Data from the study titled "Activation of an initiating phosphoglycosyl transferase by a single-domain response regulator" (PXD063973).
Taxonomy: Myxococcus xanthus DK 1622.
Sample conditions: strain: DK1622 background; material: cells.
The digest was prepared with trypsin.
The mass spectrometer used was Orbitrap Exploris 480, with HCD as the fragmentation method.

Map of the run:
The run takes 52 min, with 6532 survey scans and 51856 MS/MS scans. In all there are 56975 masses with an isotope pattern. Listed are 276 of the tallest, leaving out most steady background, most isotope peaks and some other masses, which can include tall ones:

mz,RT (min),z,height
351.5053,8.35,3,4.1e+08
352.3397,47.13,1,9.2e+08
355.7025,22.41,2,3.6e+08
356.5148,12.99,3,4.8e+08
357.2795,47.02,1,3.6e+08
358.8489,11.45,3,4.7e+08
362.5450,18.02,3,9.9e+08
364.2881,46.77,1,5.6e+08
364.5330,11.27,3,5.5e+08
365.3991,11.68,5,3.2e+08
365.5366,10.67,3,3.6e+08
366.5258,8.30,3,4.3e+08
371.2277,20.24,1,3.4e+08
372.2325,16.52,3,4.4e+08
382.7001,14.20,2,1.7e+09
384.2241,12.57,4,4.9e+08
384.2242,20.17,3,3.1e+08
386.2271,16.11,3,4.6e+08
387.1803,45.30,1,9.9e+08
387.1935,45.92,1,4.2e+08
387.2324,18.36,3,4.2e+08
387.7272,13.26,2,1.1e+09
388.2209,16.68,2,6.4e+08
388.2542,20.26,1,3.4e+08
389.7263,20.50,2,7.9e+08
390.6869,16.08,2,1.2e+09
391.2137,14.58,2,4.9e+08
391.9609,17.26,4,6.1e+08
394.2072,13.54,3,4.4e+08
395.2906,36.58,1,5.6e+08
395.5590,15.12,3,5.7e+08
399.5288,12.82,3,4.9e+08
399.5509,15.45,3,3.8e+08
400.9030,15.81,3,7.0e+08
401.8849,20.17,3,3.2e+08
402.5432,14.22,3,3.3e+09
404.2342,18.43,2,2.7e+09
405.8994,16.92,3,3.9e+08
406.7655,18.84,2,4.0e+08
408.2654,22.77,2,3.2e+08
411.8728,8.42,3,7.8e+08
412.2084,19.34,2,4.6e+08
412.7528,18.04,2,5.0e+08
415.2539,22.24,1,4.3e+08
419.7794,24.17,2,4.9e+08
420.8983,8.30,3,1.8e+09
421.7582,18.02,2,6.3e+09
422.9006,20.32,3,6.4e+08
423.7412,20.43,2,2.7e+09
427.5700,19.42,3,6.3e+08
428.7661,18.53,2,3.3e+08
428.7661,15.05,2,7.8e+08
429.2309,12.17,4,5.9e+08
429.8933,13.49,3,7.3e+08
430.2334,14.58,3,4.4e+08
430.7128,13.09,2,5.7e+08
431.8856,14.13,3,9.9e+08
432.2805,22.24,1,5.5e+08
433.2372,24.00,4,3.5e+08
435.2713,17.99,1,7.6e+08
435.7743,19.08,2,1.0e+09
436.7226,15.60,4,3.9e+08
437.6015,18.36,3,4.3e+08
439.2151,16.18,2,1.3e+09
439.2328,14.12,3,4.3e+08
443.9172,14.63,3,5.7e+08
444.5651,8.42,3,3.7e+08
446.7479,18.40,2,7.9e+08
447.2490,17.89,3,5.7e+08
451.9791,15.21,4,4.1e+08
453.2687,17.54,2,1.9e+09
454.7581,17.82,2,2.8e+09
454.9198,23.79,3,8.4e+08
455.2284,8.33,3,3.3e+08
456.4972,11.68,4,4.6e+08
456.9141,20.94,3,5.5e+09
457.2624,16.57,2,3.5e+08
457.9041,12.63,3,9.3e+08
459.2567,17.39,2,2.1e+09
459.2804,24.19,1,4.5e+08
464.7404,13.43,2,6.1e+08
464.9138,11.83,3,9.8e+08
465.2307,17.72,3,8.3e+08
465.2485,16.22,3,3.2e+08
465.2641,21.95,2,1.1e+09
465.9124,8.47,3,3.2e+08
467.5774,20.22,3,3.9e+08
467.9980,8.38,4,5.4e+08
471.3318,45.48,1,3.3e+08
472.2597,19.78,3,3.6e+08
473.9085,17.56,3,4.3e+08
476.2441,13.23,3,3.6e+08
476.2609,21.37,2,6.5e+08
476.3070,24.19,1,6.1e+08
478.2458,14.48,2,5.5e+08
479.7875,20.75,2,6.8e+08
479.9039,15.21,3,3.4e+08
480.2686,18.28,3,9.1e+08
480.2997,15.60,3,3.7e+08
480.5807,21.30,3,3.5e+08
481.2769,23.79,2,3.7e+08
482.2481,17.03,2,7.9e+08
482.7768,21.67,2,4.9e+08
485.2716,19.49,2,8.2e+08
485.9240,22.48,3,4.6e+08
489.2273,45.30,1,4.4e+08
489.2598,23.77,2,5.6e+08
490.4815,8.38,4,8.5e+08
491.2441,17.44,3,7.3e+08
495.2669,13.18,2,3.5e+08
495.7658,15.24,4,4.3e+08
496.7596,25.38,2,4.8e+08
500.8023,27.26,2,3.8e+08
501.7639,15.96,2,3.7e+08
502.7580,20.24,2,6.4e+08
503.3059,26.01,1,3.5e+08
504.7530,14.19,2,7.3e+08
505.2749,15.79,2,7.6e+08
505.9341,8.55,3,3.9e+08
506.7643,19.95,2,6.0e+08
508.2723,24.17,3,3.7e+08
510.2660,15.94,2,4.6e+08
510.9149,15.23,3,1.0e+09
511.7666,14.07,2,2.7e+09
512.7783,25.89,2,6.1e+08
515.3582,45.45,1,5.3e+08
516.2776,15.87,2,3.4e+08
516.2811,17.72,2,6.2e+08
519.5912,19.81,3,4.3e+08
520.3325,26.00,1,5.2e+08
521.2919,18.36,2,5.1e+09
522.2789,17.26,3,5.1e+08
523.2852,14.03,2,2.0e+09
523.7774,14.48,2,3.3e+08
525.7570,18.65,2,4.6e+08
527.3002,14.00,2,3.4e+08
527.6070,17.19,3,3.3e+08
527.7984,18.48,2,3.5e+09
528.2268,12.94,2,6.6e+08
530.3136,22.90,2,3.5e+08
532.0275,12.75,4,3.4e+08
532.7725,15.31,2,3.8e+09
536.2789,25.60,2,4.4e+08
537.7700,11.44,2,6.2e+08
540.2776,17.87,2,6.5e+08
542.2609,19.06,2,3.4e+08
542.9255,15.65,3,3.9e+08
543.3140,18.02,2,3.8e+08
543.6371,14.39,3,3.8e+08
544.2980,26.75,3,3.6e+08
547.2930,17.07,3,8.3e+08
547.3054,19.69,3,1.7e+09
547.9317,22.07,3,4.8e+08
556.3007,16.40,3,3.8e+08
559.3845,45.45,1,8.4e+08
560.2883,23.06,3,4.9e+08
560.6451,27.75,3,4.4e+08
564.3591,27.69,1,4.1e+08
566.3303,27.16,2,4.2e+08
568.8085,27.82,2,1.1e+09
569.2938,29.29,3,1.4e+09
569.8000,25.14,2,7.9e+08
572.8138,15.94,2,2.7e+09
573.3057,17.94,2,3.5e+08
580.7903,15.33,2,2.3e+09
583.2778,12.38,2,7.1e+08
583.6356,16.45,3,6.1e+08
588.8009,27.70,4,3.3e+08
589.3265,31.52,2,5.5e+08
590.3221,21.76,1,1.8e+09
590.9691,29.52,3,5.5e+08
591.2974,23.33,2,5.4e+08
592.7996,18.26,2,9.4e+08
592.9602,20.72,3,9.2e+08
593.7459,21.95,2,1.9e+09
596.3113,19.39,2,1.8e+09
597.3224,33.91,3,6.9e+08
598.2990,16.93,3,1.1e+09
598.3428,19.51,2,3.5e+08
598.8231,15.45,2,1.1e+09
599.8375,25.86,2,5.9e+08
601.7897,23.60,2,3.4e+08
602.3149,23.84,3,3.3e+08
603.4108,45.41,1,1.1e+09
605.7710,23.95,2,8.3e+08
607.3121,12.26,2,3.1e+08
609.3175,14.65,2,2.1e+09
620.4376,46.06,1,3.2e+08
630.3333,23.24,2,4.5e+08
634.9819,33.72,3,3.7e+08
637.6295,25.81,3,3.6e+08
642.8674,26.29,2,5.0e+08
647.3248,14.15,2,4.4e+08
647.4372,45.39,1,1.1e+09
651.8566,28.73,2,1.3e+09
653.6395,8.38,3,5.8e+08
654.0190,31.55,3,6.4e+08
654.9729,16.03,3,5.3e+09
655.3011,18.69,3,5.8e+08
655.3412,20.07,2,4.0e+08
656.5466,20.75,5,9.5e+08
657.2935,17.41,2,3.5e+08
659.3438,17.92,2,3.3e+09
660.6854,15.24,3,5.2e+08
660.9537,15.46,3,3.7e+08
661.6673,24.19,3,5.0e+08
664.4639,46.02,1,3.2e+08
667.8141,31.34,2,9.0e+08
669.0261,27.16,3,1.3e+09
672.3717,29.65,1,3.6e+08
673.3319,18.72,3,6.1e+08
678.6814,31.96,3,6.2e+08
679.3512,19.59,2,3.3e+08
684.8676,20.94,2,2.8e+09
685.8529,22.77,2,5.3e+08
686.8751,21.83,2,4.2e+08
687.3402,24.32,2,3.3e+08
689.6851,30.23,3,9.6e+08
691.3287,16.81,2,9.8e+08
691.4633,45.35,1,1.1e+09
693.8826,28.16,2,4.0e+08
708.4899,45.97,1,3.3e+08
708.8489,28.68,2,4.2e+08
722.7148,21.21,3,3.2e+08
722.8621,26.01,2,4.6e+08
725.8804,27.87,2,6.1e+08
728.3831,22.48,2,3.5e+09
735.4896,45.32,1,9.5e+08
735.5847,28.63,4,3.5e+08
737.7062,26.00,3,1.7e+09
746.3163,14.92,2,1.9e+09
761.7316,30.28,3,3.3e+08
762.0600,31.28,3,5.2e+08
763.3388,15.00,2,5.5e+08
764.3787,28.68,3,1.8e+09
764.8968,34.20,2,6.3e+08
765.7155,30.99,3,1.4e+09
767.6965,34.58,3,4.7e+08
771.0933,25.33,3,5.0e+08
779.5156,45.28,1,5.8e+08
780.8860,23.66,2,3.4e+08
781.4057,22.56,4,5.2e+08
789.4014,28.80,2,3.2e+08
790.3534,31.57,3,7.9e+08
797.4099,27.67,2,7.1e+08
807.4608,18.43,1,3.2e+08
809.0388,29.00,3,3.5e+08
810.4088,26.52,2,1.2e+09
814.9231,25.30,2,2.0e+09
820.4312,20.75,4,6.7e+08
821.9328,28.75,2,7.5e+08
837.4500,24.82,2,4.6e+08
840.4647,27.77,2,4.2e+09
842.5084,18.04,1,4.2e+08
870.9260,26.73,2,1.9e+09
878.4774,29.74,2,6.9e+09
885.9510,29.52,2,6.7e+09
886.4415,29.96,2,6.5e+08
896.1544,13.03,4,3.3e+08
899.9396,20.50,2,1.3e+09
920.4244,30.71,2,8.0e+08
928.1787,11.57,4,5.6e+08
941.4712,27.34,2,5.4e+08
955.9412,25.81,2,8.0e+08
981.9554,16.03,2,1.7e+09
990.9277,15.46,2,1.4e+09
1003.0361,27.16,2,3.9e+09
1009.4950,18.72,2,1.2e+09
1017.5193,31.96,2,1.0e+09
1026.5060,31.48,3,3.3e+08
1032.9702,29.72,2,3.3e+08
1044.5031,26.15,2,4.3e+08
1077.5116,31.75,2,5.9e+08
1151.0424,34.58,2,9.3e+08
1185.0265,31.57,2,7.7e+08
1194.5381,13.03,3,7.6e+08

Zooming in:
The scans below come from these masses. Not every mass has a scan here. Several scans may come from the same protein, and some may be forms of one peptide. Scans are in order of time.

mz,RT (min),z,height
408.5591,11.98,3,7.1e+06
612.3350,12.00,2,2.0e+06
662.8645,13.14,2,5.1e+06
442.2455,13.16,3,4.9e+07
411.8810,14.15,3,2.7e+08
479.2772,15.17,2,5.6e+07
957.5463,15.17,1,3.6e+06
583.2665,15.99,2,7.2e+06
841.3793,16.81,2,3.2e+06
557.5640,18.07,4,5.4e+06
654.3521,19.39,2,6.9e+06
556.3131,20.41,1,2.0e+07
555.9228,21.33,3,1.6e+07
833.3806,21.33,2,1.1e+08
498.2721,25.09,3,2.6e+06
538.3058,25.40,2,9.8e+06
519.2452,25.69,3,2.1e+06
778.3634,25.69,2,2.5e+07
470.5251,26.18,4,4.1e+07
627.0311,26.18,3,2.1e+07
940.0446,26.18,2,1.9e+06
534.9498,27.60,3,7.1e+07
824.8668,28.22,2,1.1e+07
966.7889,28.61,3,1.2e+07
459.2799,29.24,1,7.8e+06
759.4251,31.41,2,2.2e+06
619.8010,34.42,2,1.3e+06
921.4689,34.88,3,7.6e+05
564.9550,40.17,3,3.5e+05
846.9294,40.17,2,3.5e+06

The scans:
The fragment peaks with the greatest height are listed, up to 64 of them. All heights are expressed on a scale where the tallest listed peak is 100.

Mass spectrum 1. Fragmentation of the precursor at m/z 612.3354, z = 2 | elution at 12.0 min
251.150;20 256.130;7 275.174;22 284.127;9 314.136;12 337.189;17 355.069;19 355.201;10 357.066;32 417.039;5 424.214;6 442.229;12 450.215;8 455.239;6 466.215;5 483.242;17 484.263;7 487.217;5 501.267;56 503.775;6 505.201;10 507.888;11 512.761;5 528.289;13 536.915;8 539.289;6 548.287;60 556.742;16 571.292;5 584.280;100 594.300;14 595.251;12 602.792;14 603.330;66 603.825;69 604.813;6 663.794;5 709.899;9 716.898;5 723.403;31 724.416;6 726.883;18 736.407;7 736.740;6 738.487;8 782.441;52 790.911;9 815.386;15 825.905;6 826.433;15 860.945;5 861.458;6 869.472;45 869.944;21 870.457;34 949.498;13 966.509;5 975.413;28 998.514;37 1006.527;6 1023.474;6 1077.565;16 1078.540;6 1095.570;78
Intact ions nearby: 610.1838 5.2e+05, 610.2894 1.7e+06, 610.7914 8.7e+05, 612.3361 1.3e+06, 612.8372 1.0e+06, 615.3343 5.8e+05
Peak identities: y3 275.174; y5 501.267; y8 782.441; y9 869.472; y10 998.514; y11 1095.570; y11++ 548.287; b3 355.201; b4 442.229; b5 539.289; b7 723.403; b9 949.498; b10 1006.527; b11 1077.565; y11-NH3 1078.540; b3-H2O 337.189; b4-H2O 424.214; parent-H2O++ 603.330; parent-NH3++ 603.825; int(SPA) 256.130; int(PEG) 284.127; int(PES) 314.136
Peptide call: KPESPALPEGAK
How sure: 99%
Protein: Uncharacterized protein (MXAN_0810, Q1DE50)

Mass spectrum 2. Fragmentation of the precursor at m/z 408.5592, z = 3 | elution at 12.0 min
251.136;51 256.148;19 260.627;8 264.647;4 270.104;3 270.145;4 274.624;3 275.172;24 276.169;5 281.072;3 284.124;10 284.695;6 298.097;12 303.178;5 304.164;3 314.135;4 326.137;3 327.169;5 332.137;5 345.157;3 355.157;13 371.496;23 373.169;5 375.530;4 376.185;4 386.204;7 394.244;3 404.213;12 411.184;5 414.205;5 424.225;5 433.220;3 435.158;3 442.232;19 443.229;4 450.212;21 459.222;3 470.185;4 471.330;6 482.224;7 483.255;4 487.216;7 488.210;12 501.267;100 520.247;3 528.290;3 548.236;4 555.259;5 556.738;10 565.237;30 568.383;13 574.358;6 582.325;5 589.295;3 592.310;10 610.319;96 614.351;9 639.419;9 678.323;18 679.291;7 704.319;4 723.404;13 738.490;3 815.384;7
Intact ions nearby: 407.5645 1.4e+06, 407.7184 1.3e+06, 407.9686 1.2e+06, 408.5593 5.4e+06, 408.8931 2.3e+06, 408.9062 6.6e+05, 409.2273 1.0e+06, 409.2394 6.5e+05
The same neutral mass as scan 1, in a different charge state and at about the same time. Shared peaks include that scan's b4, b7, y3 and y5.
Peak identities: y3 275.172; y4 404.213; y5 501.267; y5++ 251.136; y6 614.351; b4 442.232; b5++ 270.145; b6 610.319; b7 723.404; y4-H2O 386.204; y5-H2O 483.255; b6-H2O 592.310; a6 582.325; int(PEG) 284.124; int(PES) 314.135; int(PESPA) 482.224
Peptide call: KPESPALPEGAK
How sure: 99%
Protein: Uncharacterized protein (MXAN_0810, Q1DE50)

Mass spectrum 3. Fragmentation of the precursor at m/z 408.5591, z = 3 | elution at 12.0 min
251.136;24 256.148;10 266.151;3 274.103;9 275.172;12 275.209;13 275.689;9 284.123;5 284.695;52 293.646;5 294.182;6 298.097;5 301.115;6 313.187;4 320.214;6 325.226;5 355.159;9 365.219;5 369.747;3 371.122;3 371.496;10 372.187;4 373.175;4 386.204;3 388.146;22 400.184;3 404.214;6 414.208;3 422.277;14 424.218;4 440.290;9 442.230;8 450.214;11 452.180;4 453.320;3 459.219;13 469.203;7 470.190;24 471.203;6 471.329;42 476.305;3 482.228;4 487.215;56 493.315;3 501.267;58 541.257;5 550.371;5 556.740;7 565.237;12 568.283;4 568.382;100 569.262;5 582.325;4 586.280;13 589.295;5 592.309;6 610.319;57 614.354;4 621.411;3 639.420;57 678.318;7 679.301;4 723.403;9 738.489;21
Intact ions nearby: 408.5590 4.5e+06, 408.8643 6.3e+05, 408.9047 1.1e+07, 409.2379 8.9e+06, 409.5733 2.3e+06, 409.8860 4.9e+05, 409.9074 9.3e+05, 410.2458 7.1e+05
The same precursor as scan 2 and at about the same time. The peaks in common include scan 2's b4, b6, b7, y3, y4, y5, y5++ and y6.
Peak identities: y3 275.172; y4 404.214; y5 501.267; y5++ 251.136; y6 614.354; b4 442.230; b6 610.319; b7 723.403; y4-H2O 386.204; b4-H2O 424.218; b6-H2O 592.309; a6 582.325; int(PEG) 284.123; int(PEGA) 355.159; int(PESPA) 482.228
Peptide call: KPESPALPEGAK
How sure: 90%
Protein: Uncharacterized protein (MXAN_0810, Q1DE50)

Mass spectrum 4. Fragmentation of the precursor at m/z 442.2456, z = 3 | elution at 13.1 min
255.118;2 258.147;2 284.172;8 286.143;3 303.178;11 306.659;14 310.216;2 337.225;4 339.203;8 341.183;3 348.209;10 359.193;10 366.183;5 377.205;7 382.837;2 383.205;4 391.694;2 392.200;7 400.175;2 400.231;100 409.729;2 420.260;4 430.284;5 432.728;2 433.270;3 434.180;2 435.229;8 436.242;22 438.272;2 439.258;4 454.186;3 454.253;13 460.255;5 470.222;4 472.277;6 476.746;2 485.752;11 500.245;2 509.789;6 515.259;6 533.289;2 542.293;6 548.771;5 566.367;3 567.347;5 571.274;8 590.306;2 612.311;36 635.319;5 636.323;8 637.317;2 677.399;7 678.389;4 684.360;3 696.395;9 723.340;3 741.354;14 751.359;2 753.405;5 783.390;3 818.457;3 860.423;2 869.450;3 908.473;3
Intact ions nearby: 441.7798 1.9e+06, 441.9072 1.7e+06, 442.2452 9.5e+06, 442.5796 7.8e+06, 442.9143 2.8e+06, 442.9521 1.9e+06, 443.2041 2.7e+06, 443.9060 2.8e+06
Peak identities: y3 303.178; y4 400.231; y5 515.259; y6 612.311; y6++ 306.659; y7 741.354; y8 869.450; y8++ 435.229; y9++ 485.752; y10++ 542.293; y4-NH3 383.205; y7-H2O 723.340; y9-H2O++ 476.746; y10-H2O++ 533.289; b3-H2O 337.225; b4-H2O 438.272; b4-NH3 439.258; b5-H2O 566.367; b5-NH3 567.347; b6-NH3 696.395; b6-H2O++ 348.209; b8-NH3 908.473; b8-H2O++ 454.253; parent-H2O+++ 436.242; int(KE) 258.147; int(TKE-H2O) 341.183; int(TKE) 359.193; int(KEPD) 470.222; int(ITKE) 472.277
Peptide call: QLITKEPDPAGR
How sure: 99%
Protein: Uncharacterized protein (MXAN_0810, Q1DE50)

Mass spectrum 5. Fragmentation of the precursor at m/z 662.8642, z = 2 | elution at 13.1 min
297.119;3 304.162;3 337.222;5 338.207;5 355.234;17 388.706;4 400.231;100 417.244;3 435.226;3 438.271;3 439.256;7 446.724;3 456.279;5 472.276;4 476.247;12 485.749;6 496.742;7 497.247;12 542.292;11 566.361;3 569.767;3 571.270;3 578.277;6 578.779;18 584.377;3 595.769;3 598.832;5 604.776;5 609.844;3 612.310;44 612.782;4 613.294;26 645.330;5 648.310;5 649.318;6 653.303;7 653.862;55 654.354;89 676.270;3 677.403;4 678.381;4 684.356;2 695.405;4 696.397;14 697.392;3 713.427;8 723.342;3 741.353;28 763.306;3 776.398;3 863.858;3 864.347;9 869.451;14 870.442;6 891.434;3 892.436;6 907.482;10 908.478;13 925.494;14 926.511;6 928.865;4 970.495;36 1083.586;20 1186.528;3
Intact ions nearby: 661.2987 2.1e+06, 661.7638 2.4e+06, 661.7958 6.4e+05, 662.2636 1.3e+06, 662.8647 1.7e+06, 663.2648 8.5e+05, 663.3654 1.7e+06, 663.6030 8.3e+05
Same neutral mass as scan 4, in a different charge state and at about the same time. Recurring here: that scan's y4, y6, y7, y8, y8++, y9++ and y10++.
Peak identities: y4 400.231; y6 612.310; y7 741.353; y8 869.451; y8++ 435.226; y9 970.495; y9++ 485.749; y10 1083.586; y10++ 542.292; y11++ 598.832; b3 355.234; b4 456.279; b5 584.377; b6 713.427; b8 925.494; y5-H2O 497.247; y7-H2O 723.342; b3-H2O 337.222; b3-NH3 338.207; b4-H2O 438.271; b4-NH3 439.256; b5-H2O 566.361; b6-H2O 695.405; b6-NH3 696.397; b8-H2O 907.482; b8-NH3 908.478; parent-H2O++ 653.862; parent-NH3++ 654.354; int(ITKE) 472.276
Peptide call: QLITKEPDPAGR
How sure: 99%
Protein: Uncharacterized protein (MXAN_0810, Q1DE50)

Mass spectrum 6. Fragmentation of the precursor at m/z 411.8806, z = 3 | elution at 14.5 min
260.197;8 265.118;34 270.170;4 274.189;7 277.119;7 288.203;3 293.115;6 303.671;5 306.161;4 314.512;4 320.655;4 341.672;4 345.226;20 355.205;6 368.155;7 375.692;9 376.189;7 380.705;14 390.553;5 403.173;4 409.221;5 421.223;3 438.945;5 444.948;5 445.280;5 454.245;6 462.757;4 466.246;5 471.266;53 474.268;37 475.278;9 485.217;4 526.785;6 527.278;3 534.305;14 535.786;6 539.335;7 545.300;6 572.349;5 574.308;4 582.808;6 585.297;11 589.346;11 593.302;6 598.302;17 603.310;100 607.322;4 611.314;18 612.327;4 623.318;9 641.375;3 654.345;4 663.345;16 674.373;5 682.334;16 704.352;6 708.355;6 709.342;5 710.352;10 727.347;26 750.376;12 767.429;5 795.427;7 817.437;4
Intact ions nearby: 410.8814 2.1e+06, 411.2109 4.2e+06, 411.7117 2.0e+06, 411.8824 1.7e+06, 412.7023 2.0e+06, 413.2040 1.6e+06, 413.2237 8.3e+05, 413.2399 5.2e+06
Peak identities: no assignments
Peptide call: not identified

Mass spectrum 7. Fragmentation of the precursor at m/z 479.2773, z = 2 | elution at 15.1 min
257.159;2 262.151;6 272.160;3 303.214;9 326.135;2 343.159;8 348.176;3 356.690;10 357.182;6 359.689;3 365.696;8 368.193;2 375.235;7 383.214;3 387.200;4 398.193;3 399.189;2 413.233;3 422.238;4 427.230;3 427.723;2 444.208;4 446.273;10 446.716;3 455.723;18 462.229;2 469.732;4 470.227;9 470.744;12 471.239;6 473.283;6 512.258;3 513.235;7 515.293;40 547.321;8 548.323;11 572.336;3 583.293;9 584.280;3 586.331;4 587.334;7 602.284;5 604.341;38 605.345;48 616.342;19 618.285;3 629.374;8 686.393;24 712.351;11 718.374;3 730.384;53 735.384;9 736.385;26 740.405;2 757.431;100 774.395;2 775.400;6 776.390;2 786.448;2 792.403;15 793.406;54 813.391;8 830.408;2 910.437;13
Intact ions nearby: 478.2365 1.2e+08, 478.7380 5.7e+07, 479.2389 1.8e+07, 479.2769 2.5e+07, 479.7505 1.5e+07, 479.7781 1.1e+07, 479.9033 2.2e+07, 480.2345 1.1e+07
Peak identities: y4 473.283; y6 629.374; y7 686.393; y8 757.431; b3 272.160; y8-NH3 740.405; b5-H2O 368.193
Peptide call: TVAGGVNALR
How sure: 90%
Protein: FeS assembly ATPase SufC (sufC, Q1DD59)
Probable co-eluting peptide: YGMGTAISR (2+), giving y2 262.151; y3 375.235; y4 446.273; y5 547.321; y6 604.341; y7 735.384; y8 792.403

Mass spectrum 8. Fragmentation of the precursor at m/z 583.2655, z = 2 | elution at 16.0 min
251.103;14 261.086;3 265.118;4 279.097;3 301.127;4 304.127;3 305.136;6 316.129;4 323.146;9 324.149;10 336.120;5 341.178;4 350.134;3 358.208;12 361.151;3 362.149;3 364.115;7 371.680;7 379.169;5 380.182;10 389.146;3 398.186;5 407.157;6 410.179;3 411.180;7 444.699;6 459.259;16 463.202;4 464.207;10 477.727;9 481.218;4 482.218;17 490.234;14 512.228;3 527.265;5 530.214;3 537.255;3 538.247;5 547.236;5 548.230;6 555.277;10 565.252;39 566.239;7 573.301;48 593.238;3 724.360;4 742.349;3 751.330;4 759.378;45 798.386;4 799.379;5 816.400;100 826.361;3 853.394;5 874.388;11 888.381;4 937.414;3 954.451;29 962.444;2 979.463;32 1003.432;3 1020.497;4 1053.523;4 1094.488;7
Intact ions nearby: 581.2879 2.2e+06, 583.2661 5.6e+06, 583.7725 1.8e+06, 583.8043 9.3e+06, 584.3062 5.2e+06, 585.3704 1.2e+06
Peak identities: y3 358.208; y4 459.259; y5 573.301; y6 759.378; y7 816.400; y8 979.463; y8++ 490.234; y9 1094.488; b3 350.134; b4 407.157; b5 593.238; y3-NH3 341.178; y6-NH3 742.349; y6-NH3++ 371.680; y7-H2O 798.386; y7-NH3 799.379; y8-NH3 962.444; b4-H2O 389.146; int(DY-CO) 251.103; int(DY) 279.097; int(WN) 301.127; int(DYG) 336.120
Peptide call: ADYGWNTNPK
How sure: 99%
Protein: Uncharacterized protein (MXAN_0810, Q1DE50)

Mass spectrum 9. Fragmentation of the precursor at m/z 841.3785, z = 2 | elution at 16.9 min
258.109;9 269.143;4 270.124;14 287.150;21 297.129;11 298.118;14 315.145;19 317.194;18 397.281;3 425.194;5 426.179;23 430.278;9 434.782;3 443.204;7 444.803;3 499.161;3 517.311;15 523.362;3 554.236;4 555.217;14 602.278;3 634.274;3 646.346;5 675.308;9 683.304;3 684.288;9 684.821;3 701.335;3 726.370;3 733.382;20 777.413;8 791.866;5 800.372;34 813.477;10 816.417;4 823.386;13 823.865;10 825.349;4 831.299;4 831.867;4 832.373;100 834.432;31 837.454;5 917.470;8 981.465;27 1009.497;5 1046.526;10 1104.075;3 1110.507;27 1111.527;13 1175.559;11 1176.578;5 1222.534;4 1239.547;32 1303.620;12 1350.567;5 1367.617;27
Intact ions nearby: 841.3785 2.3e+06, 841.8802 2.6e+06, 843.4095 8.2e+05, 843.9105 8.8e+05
Peak identities: y3 317.194; y4 430.278; y5 517.311; y6 646.346; y7 733.382; y8 834.432; y9 981.465; y10 1110.507; y11 1239.547; y12 1367.617; b2 315.145; b3 443.204; y8-H2O 816.417; y9-CH4SO 917.470; y11-CH4SO 1175.559; y11-NH3 1222.534; y12-CH4SO 1303.620; y12-NH3 1350.567; y12-H2O++ 675.308; b2-H2O 297.129; b2-NH3 298.118; b3-H2O 425.194; b3-NH3 426.179; b4-H2O 554.236; b4-NH3 555.217; b6-NH3 831.299; a2 287.150; parent-H2O++ 832.373; int(QE) 258.109
Peptide call: QWQEEM[+15.9949]TSESLAAR
How sure: 99%
Protein: Uncharacterized protein (MXAN_0810, Q1DE50)

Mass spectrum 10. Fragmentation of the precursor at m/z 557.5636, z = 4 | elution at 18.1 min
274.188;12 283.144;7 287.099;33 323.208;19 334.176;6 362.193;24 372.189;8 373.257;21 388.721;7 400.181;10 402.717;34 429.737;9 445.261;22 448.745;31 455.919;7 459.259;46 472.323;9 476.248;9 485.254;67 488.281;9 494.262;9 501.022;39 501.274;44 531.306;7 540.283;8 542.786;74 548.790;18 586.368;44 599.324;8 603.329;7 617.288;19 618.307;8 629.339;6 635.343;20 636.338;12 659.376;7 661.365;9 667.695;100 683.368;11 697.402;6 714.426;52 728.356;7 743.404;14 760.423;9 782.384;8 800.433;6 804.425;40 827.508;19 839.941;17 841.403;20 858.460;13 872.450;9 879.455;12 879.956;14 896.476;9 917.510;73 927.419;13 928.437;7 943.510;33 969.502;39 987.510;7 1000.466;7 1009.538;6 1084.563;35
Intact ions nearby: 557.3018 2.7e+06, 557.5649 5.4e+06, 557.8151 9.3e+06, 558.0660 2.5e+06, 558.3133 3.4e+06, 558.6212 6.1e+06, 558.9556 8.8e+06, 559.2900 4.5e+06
Peak identities: y9 858.460; y9++ 429.737; y10 987.510; y10++ 494.262; y11 1084.563; y11++ 542.786; y11+++ 362.193; y12++ 599.324; y14++ 683.368; y14+++ 455.919; y17++ 839.941; y19+++ 635.343; y20+++ 667.695; y20++++ 501.022; y10-H2O 969.502; y10-H2O++ 485.254; y19-H2O++ 943.510; int(PPK) 323.208; int(PPKPES) 636.338; y20++++ isotope 501.274
Peptide call: ILPPKPESPALPEGAKAEGTKP
How sure: 90%
Protein: Uncharacterized protein (MXAN_0810, Q1DE50)

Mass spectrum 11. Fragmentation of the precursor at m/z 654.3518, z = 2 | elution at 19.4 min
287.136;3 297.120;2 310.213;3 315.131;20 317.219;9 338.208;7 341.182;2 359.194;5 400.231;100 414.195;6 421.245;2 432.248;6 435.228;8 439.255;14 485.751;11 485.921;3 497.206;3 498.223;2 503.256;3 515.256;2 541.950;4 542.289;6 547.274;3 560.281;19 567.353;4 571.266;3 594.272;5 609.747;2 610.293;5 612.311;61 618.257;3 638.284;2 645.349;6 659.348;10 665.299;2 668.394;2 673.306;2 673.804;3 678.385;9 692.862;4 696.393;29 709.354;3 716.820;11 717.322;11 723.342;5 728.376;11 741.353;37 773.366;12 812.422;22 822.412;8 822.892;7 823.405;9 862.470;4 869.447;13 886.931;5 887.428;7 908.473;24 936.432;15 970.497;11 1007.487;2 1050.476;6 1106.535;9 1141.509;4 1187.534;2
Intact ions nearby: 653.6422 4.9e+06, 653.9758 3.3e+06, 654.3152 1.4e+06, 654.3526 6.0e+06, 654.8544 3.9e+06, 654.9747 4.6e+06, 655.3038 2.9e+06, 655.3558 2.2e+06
Against scan 5, the neutral mass is about 17.02 Da lighter. The peaks in common include scan 5's y4, y6, y7, y8, y8++, y9, y9++ and y10++. Moved by the same mass: scan 5's b3 to 338.208, b4 to 439.255, b5 to 567.353, b6 to 696.393, b8 to 908.473.
Peak identities: y4 400.231; y5 515.256; y6 612.311; y7 741.353; y8 869.447; y8++ 435.228; y9 970.497; y9++ 485.751; y10++ 542.289; b3 338.208; b4 439.255; b5 567.353; b6 696.393; b8 908.473; y7-H2O 723.342; b4-H2O 421.245; b6-H2O 678.385; a3 310.213; a6 668.394; parent-H2O++ 645.349; int(TKE-H2O) 341.182; int(TKE) 359.194
Peptide call: [-17.0265]-QLITKEPDPAGR
How sure: 99%
Protein: Uncharacterized protein (MXAN_0810, Q1DE50)
Probable co-eluting peptide: NAHSATTWSGQYVGGAEAR (3+), giving y5 503.256; y6 560.281; y7 659.348; y8 822.412; y10 1007.487; b11 1141.509

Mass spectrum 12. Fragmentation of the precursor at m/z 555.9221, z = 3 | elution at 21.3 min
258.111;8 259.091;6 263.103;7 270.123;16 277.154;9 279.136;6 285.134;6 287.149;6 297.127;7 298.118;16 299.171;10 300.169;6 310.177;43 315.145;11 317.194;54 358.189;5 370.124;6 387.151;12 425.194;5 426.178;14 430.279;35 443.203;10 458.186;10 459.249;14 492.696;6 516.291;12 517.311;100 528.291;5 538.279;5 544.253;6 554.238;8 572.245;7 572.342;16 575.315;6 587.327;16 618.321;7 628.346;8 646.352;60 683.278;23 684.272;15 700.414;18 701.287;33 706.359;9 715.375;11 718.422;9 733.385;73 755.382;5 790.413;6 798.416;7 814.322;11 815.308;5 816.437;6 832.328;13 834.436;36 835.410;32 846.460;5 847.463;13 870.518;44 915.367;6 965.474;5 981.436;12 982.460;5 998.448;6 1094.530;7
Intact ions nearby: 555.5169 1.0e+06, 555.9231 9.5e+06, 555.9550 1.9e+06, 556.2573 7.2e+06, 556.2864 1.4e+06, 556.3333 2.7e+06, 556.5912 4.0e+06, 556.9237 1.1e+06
Compared with scan 9, the neutral mass is about 16.00 Da lighter. The peaks in common include that scan's b2, b3, y3, y4, y5, y6, y7 and y8. Shifted by that mass: scan 9's y9 to 965.474.
Peak identities: y3 317.194; y4 430.279; y5 517.311; y6 646.352; y7 733.385; y8 834.436; y9 965.474; b2 315.145; b3 443.203; b4 572.245; b5 701.287; b6 832.328; y3-NH3 300.169; y6-H2O 628.346; y7-H2O 715.375; y7-H2O++ 358.189; b2-NH3 298.118; b3-H2O 425.194; b3-NH3 426.178; b4-H2O 554.238; b5-H2O 683.278; b5-NH3 684.272; b6-H2O 814.322; b6-NH3 815.308; b7-H2O 915.367; a2 287.149; a4 544.253; int(QE) 258.111; int(EE) 259.091; int(QEE) 387.151
Peptide call: QWQEEMTSESLAAR
How sure: 99%
Protein: Uncharacterized protein (MXAN_0810, Q1DE50)

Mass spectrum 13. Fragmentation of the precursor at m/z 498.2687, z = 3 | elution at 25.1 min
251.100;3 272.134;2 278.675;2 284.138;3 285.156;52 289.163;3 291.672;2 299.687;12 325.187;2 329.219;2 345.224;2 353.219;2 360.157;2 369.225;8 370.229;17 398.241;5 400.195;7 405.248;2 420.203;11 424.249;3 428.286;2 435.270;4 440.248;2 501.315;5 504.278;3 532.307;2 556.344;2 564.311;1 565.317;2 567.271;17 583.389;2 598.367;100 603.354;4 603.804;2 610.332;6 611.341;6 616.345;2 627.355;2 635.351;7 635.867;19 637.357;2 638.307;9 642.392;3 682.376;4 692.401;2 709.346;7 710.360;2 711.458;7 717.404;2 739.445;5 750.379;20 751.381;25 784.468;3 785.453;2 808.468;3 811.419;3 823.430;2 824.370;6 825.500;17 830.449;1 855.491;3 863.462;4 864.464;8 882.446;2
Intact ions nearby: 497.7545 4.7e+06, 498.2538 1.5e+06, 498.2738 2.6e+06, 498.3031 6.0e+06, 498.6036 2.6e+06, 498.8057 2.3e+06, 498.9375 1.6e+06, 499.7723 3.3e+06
Peak identities: y2 289.163; y3 420.203; y4 567.271; y4++ 284.138; y5 638.307; y6 709.346; y7 824.370; b3 329.219; b4 428.286; b5 556.344; b5++ 278.675; b7 784.468; b8 855.491; y2-NH3 272.134
Peptide call: SKLVQLDAAFMNR
How sure: 99%
Protein: FeS assembly ATPase SufC (sufC, Q1DD59)
Probable co-eluting peptide: MLDAEFIR (2+), giving b3 360.157; y3 435.270; y4 564.311; y5 635.351; y6 750.379; y7 863.462

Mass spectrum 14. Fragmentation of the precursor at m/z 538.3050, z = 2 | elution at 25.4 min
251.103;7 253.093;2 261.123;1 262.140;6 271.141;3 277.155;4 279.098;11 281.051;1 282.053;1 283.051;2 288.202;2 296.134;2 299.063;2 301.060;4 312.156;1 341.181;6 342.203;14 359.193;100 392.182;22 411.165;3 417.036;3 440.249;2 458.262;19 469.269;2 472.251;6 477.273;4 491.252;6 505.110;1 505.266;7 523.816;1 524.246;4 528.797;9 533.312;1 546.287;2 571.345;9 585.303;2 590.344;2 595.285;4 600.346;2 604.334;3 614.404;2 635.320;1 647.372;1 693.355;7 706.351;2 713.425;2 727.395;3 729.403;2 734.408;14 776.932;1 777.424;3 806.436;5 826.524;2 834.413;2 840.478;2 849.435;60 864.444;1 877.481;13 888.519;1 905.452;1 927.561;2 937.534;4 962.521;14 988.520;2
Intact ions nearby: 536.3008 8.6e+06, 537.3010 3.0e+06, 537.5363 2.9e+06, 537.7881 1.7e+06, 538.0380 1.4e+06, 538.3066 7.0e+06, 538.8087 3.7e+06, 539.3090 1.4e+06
Peak identities: y2 262.140; y3 359.193; y4 458.262; y5 571.345; y6 734.408; y7 849.435; y8 962.521; b3 342.203; b4 505.266; y3-H2O 341.181; y4-H2O 440.249; b5-H2O 600.346; a4 477.273; int(DY-CO) 251.103; int(YI) 277.155; int(DY) 279.098; int(VPD) 312.156; int(LDY) 392.182; int(DYIV) 491.252
Peptide call: LLDYIVPDK
How sure: 99%
Protein: FeS assembly ATPase SufC (sufC, Q1DD59)
Probable co-eluting peptide: SHADLAPYIDHTLLKPEAR (4+), giving b3 296.134; b4 411.165; y4 472.251; b5 524.246; b6 595.285; y8 927.561

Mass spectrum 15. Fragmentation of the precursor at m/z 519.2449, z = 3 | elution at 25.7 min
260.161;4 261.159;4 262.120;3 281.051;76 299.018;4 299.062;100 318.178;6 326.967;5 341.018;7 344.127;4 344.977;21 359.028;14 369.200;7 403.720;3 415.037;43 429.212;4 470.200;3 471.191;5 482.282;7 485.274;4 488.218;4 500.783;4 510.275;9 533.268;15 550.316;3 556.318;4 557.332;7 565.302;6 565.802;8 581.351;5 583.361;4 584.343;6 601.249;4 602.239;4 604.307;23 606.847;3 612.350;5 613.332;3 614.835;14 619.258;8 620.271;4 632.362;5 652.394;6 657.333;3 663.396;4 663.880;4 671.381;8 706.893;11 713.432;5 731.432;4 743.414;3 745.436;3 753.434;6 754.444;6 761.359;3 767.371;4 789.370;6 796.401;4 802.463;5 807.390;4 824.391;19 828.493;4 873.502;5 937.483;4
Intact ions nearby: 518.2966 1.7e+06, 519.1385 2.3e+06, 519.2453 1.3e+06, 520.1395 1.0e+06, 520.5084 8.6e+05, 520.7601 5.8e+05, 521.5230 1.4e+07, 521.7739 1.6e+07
Peak identities: y3 261.159; y4 318.178; y6 533.268; y7 604.307; y8 767.371; y9 824.391; y10 937.483; b4 488.218; b5 619.258; b7 789.370; y5-NH3 429.212; b4-H2O 470.200; b4-NH3 471.191; b5-H2O 601.249; b5-NH3 602.239
Peptide call: QFPDMIGYASQGGGK
How sure: 99%
Protein: Uncharacterized protein (MXAN_0810, Q1DE50)

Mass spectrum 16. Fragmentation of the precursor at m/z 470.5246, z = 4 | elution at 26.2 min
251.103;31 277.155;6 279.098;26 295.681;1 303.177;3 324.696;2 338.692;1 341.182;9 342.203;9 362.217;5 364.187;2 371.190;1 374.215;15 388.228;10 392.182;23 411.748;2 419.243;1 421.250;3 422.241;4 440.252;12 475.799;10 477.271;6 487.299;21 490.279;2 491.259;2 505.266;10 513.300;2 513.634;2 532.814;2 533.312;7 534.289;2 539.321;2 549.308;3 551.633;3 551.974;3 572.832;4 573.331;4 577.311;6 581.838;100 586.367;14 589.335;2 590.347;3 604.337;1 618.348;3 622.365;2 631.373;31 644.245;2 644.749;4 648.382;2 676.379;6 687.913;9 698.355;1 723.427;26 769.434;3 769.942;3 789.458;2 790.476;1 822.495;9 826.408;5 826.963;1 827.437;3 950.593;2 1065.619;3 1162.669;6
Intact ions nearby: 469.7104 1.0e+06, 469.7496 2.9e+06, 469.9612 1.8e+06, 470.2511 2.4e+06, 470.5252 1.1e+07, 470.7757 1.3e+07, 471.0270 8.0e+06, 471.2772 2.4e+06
Relative to scan 14, this peptide measures about 803.47 Da heavier. Shared peaks include that scan's b3 and b4. Shifted by that mass: scan 14's y2 to 1065.619 (y10 here), y3 to 1162.669 (y11 here).
Peak identities: y3 303.177; y4 374.215; y5 487.299; y6 586.367; y7 723.427; y7++ 362.217; y8 822.495; y8++ 411.748; y9 950.593; y9++ 475.799; y10 1065.619; y10++ 533.312; y11 1162.669; y11++ 581.838; y11+++ 388.228; y12++ 631.373; y12+++ 421.250; y13++ 687.913; y14+++ 513.300; y15++ 826.963; y16+++ 589.335; b3 342.203; b4 505.266; b5 618.348; y11-H2O++ 572.832; y11-NH3++ 573.331; y12-H2O++ 622.365; a4 477.271; int(DY-CO) 251.103; int(YI) 277.155; int(DY) 279.098; int(PDK) 341.182; int(LDY) 392.182; int(VPDK) 440.252; int(PDKVH) 577.311; int(PDKVHV) 676.379; y14+++ isotope 513.634
Peptide call: LLDYIVPDKVHVIAAGR
How sure: 99%
Protein: FeS assembly ATPase SufC (sufC, Q1DD59)

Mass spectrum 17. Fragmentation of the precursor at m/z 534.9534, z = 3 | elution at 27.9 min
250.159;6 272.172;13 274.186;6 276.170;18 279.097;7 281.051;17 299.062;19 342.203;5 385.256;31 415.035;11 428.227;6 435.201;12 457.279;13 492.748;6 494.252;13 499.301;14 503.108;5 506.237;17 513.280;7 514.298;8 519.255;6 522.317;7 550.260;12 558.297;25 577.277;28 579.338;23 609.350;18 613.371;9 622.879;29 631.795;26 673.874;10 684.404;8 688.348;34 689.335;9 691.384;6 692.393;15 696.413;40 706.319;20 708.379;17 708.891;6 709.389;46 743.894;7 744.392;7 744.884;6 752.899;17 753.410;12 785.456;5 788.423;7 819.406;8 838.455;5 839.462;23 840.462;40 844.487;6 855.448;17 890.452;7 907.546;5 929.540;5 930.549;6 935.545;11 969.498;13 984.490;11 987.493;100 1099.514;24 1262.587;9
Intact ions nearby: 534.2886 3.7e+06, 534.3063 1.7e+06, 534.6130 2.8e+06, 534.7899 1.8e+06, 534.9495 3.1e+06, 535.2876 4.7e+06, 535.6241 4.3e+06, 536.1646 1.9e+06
Peak identities: y3 385.256; y4 522.317; y5 579.338; y6 708.379; y7 855.448; y7++ 428.227; y8 984.490; y8++ 492.748; y9 1099.514; y9++ 550.260; y10 1262.587; y10++ 631.795; y12++ 744.884; y6 isotope 709.389
Peptide call: ILLYDEFEGHPLR with an M+1 precursor
How sure: 90%
Protein: NADH-quinone oxidoreductase subunit C (nuoC, A0A4Y6CT84)

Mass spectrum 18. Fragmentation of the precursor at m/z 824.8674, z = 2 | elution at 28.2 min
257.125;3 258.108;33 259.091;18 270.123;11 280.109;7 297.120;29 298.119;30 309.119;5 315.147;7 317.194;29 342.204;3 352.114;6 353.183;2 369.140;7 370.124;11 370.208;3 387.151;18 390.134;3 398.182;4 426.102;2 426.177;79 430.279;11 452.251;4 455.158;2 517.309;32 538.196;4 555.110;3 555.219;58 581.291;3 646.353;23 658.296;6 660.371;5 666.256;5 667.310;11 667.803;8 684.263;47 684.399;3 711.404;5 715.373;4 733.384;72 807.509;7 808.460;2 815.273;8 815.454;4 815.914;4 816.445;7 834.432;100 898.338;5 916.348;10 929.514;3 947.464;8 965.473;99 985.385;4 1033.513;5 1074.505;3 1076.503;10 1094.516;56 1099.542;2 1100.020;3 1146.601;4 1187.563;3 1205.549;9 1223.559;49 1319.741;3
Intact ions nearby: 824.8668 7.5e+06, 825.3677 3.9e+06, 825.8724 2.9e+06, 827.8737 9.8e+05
Against scan 12, this peptide measures about 17.02 Da lighter. Recurring here: that scan's y3, y4, y5, y6, y7, y8 and y9. Shifted by that mass: that scan's b2 to 298.119, b3 to 426.177, b4 to 555.219, b5 to 684.263.
Peak identities: y3 317.194; y4 430.279; y5 517.309; y6 646.353; y7 733.384; y8 834.432; y9 965.473; y10 1094.516; y11 1223.559; b2 298.119; b3 426.177; b4 555.219; b5 684.263; b7 916.348; y7-H2O 715.373; y9-H2O 947.464; y10-H2O 1076.503; y11-H2O 1205.549; y12-H2O++ 667.310; y12-NH3++ 667.803; b2-H2O 280.109; b4-NH3 538.196; b5-H2O 666.256; b7-H2O 898.338; a2 270.123; a3 398.182; int(QE) 258.108; int(EE) 259.091; int(WQ) 315.147; int(QEE-H2O) 369.140; int(QEE) 387.151; int(EEM) 390.134
Peptide call: [-17.0265]-QWQEEMTSESLAAR
How sure: 99%
Protein: Uncharacterized protein (MXAN_0810, Q1DE50)

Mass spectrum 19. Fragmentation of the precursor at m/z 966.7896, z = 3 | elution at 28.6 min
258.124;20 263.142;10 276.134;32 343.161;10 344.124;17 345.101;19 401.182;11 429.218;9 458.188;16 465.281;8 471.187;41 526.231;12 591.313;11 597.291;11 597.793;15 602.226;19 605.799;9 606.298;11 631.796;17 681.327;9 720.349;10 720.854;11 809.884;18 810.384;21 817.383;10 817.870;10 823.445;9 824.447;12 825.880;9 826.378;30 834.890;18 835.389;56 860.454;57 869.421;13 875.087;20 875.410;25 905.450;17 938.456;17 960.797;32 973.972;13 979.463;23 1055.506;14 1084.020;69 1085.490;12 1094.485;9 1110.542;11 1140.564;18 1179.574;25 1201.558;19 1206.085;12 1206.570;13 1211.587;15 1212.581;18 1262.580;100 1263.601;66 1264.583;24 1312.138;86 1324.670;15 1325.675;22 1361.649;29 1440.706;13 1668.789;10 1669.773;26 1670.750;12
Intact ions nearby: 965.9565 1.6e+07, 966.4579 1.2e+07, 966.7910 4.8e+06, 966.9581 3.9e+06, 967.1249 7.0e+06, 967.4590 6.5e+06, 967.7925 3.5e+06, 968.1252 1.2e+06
Peak identities: y8 979.463; y9 1094.485; y11 1262.580; y11++ 631.796; y12 1361.649; y12++ 681.327; y18++ 938.456; y19++ 973.972; y20++ 1055.506; y21++ 1084.020; y22++ 1140.564; y23++ 1206.085; y24++ 1263.601; y25++ 1312.138; y25+++ 875.087; b2 276.134; b2-H2O 258.124; b4-NH3 471.187; b5-NH3 602.226; b16-H2O++ 809.884; b16-NH3++ 810.384; parent-H2O+++ 960.797
Peptide call: QFPDMIGYASQGGGKVPADYGWNTNPK
How sure: 90%
Protein: Uncharacterized protein (MXAN_0810, Q1DE50)

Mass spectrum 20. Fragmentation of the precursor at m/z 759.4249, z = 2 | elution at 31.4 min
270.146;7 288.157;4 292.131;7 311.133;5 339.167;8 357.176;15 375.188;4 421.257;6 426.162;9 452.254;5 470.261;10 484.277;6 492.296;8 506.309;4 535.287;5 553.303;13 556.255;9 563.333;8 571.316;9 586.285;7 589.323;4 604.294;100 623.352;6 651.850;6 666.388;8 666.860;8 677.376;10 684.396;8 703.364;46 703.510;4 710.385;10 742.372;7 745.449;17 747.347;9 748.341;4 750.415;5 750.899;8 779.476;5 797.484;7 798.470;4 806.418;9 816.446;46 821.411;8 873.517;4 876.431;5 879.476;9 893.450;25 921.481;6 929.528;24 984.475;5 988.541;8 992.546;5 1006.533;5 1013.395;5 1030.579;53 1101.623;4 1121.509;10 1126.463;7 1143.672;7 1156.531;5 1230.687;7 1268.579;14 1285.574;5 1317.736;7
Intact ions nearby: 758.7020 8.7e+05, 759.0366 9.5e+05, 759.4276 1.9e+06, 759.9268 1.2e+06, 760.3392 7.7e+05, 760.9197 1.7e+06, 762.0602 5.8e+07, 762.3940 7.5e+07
Peak identities: y6 604.294; y7 703.364; y8 816.446; y9 929.528; y10 1030.579; y11 1143.672; y12 1230.687; y13 1317.736; b3 288.157; b4 375.188; b6 589.323; y6-H2O 586.285; y11-H2O++ 563.333; b3-H2O 270.146; b4-H2O 357.176; b5-H2O 470.261; b6-H2O 571.316; b7-H2O 684.396; b8-H2O 797.484; parent-H2O++ 750.415; parent-NH3++ 750.899
Peptide call: SLSSLTLLVPSDASK
How sure: 99%
Protein: Fumarylacetoacetate hydrolase family protein (MXAN_5926, Q1CZW0)

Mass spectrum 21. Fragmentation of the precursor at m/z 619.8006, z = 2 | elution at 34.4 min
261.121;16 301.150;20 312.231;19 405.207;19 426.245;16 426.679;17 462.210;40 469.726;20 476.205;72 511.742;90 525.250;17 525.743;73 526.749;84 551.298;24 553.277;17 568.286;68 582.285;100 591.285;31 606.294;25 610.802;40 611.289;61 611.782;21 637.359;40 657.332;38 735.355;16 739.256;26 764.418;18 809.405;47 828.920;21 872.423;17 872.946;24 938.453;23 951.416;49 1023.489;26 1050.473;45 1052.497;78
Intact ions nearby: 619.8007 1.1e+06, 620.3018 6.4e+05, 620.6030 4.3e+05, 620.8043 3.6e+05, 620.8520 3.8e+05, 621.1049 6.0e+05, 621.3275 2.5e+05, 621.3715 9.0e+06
Peak identities: y8 809.405; y8++ 405.207; y9 938.453; y9++ 469.726; y10 1052.497; y10++ 526.749; b3 301.150; y7-NH3 735.355; parent-H2O++ 610.802; parent-NH3++ 611.289
Peptide call: SVNEGFSGGEKK
How sure: 25%
Protein: FeS assembly ATPase SufC (sufC, Q1DD59), if the peptide is right

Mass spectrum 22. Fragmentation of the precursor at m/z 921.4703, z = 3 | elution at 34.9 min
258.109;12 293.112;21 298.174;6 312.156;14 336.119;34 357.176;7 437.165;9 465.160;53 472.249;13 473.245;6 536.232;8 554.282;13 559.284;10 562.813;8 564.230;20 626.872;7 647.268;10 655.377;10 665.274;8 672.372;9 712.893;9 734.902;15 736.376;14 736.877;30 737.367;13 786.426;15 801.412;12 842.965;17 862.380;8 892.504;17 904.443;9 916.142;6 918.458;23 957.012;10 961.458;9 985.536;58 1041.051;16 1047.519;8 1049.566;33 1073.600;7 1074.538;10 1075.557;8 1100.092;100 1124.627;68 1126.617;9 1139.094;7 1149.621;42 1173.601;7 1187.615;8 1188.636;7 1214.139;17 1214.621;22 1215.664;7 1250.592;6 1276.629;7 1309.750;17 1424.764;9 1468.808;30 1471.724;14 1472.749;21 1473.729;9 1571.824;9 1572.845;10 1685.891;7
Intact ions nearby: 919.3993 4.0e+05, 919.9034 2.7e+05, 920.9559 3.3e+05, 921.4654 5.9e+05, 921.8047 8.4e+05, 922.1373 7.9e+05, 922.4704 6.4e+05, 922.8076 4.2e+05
Peak identities: y4 472.249; y5 559.284; y6 672.372; y7 801.412; y10 1124.627; y10++ 562.813; y11++ 626.872; y12 1309.750; y12++ 655.377; y13 1424.764; y13++ 712.893; y14 1571.824; y14++ 786.426; y15++ 842.965; y16++ 892.504; y17++ 957.012; y18++ 985.536; y19++ 1049.566; y20++ 1100.092; y21++ 1149.621; y22++ 1214.139; b3 336.119; b4 465.160; b5 564.230; b6 665.274; y19-NH3++ 1041.051; b6-H2O 647.268; b23-NH3++ 1250.592; a4 437.165; a5 536.232; int(YE) 293.112; int(LSP) 298.174
Peptide call: DGYEVTQGEVLFDGKPLLELSPEAR
How sure: 99%
Protein: FeS assembly ATPase SufC (sufC, Q1DD59)

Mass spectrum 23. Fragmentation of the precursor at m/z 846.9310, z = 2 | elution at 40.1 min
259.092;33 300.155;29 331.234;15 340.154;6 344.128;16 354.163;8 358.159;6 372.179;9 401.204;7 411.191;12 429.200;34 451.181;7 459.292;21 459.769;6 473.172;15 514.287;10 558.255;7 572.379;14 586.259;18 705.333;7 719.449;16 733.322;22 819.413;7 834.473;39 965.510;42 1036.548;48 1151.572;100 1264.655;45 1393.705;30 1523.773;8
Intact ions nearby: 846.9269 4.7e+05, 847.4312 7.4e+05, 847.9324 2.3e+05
Peak identities: y3 331.234; y4 459.292; y5 572.379; y6 719.449; y7 834.473; y8 965.510; y9 1036.548; y10 1151.572; y11 1264.655; y12 1393.705; b3 300.155; b4 429.200; b4-H2O 411.191; a4 401.204; int(EE) 259.092; int(LEE-H2O) 354.163; int(ELD) 358.159; int(LEE) 372.179
Peptide call: GLEELDAMDFLQLAK
How sure: 99%
Protein: FeS assembly ATPase SufC (sufC, Q1DD59)

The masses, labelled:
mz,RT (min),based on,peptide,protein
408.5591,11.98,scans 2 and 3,KPESPALPEGAK,Uncharacterized protein (Q1DE50)
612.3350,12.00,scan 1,KPESPALPEGAK,Uncharacterized protein (Q1DE50)
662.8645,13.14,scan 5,QLITKEPDPAGR,Uncharacterized protein (Q1DE50)
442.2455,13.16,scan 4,QLITKEPDPAGR,Uncharacterized protein (Q1DE50)
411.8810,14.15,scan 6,unassigned,-
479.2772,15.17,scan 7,TVAGGVNALR,sufC
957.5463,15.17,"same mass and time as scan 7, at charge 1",TVAGGVNALR,sufC
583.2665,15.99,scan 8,ADYGWNTNPK,Uncharacterized protein (Q1DE50)
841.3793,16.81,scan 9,QWQEEM[+15.9949]TSESLAAR,Uncharacterized protein (Q1DE50)
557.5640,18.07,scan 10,ILPPKPESPALPEGAKAEGTKP,Uncharacterized protein (Q1DE50)
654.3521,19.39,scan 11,[-17.0265]-QLITKEPDPAGR,Uncharacterized protein (Q1DE50)
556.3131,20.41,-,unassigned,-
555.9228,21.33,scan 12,QWQEEMTSESLAAR,Uncharacterized protein (Q1DE50)
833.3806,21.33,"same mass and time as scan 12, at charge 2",QWQEEMTSESLAAR,Uncharacterized protein (Q1DE50)
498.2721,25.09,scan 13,SKLVQLDAAFMNR,sufC
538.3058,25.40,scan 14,LLDYIVPDK,sufC
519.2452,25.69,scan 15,QFPDMIGYASQGGGK,Uncharacterized protein (Q1DE50)
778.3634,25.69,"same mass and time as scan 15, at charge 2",QFPDMIGYASQGGGK,Uncharacterized protein (Q1DE50)
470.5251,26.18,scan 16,LLDYIVPDKVHVIAAGR,sufC
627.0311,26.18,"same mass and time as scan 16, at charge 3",LLDYIVPDKVHVIAAGR,sufC
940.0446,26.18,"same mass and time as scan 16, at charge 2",LLDYIVPDKVHVIAAGR,sufC
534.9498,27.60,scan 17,ILLYDEFEGHPLR with an M+1 precursor,nuoC
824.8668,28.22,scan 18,[-17.0265]-QWQEEMTSESLAAR,Uncharacterized protein (Q1DE50)
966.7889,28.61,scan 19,QFPDMIGYASQGGGKVPADYGWNTNPK,Uncharacterized protein (Q1DE50)
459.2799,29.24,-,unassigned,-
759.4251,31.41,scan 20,SLSSLTLLVPSDASK,Fumarylacetoacetate hydrolase family protein (Q1CZW0)
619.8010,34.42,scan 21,SVNEGFSGGEKK (only a guess),"sufC, if the peptide is right"
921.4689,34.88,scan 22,DGYEVTQGEVLFDGKPLLELSPEAR,sufC
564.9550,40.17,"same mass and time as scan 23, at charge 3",GLEELDAMDFLQLAK,sufC
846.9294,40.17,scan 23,GLEELDAMDFLQLAK,sufC

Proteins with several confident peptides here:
- Scans 1, 2, 3, 4, 5, 8, 9, 10, 11, 12, 15, 18 and 19: 7 peptides of Uncharacterized protein (MXAN_0810, Q1DE50). These scans cover residues 15-26, 30-70 and 76-97 of its 97 residues.
- Scans 7, 13, 14, 16, 22 and 23: 6 peptides of FeS assembly ATPase SufC (sufC, Q1DD59). These scans cover residues 53-77, 113-127, 130-142, 185-194 and 209-225 of its 262 residues. Scan 21 may belong here too.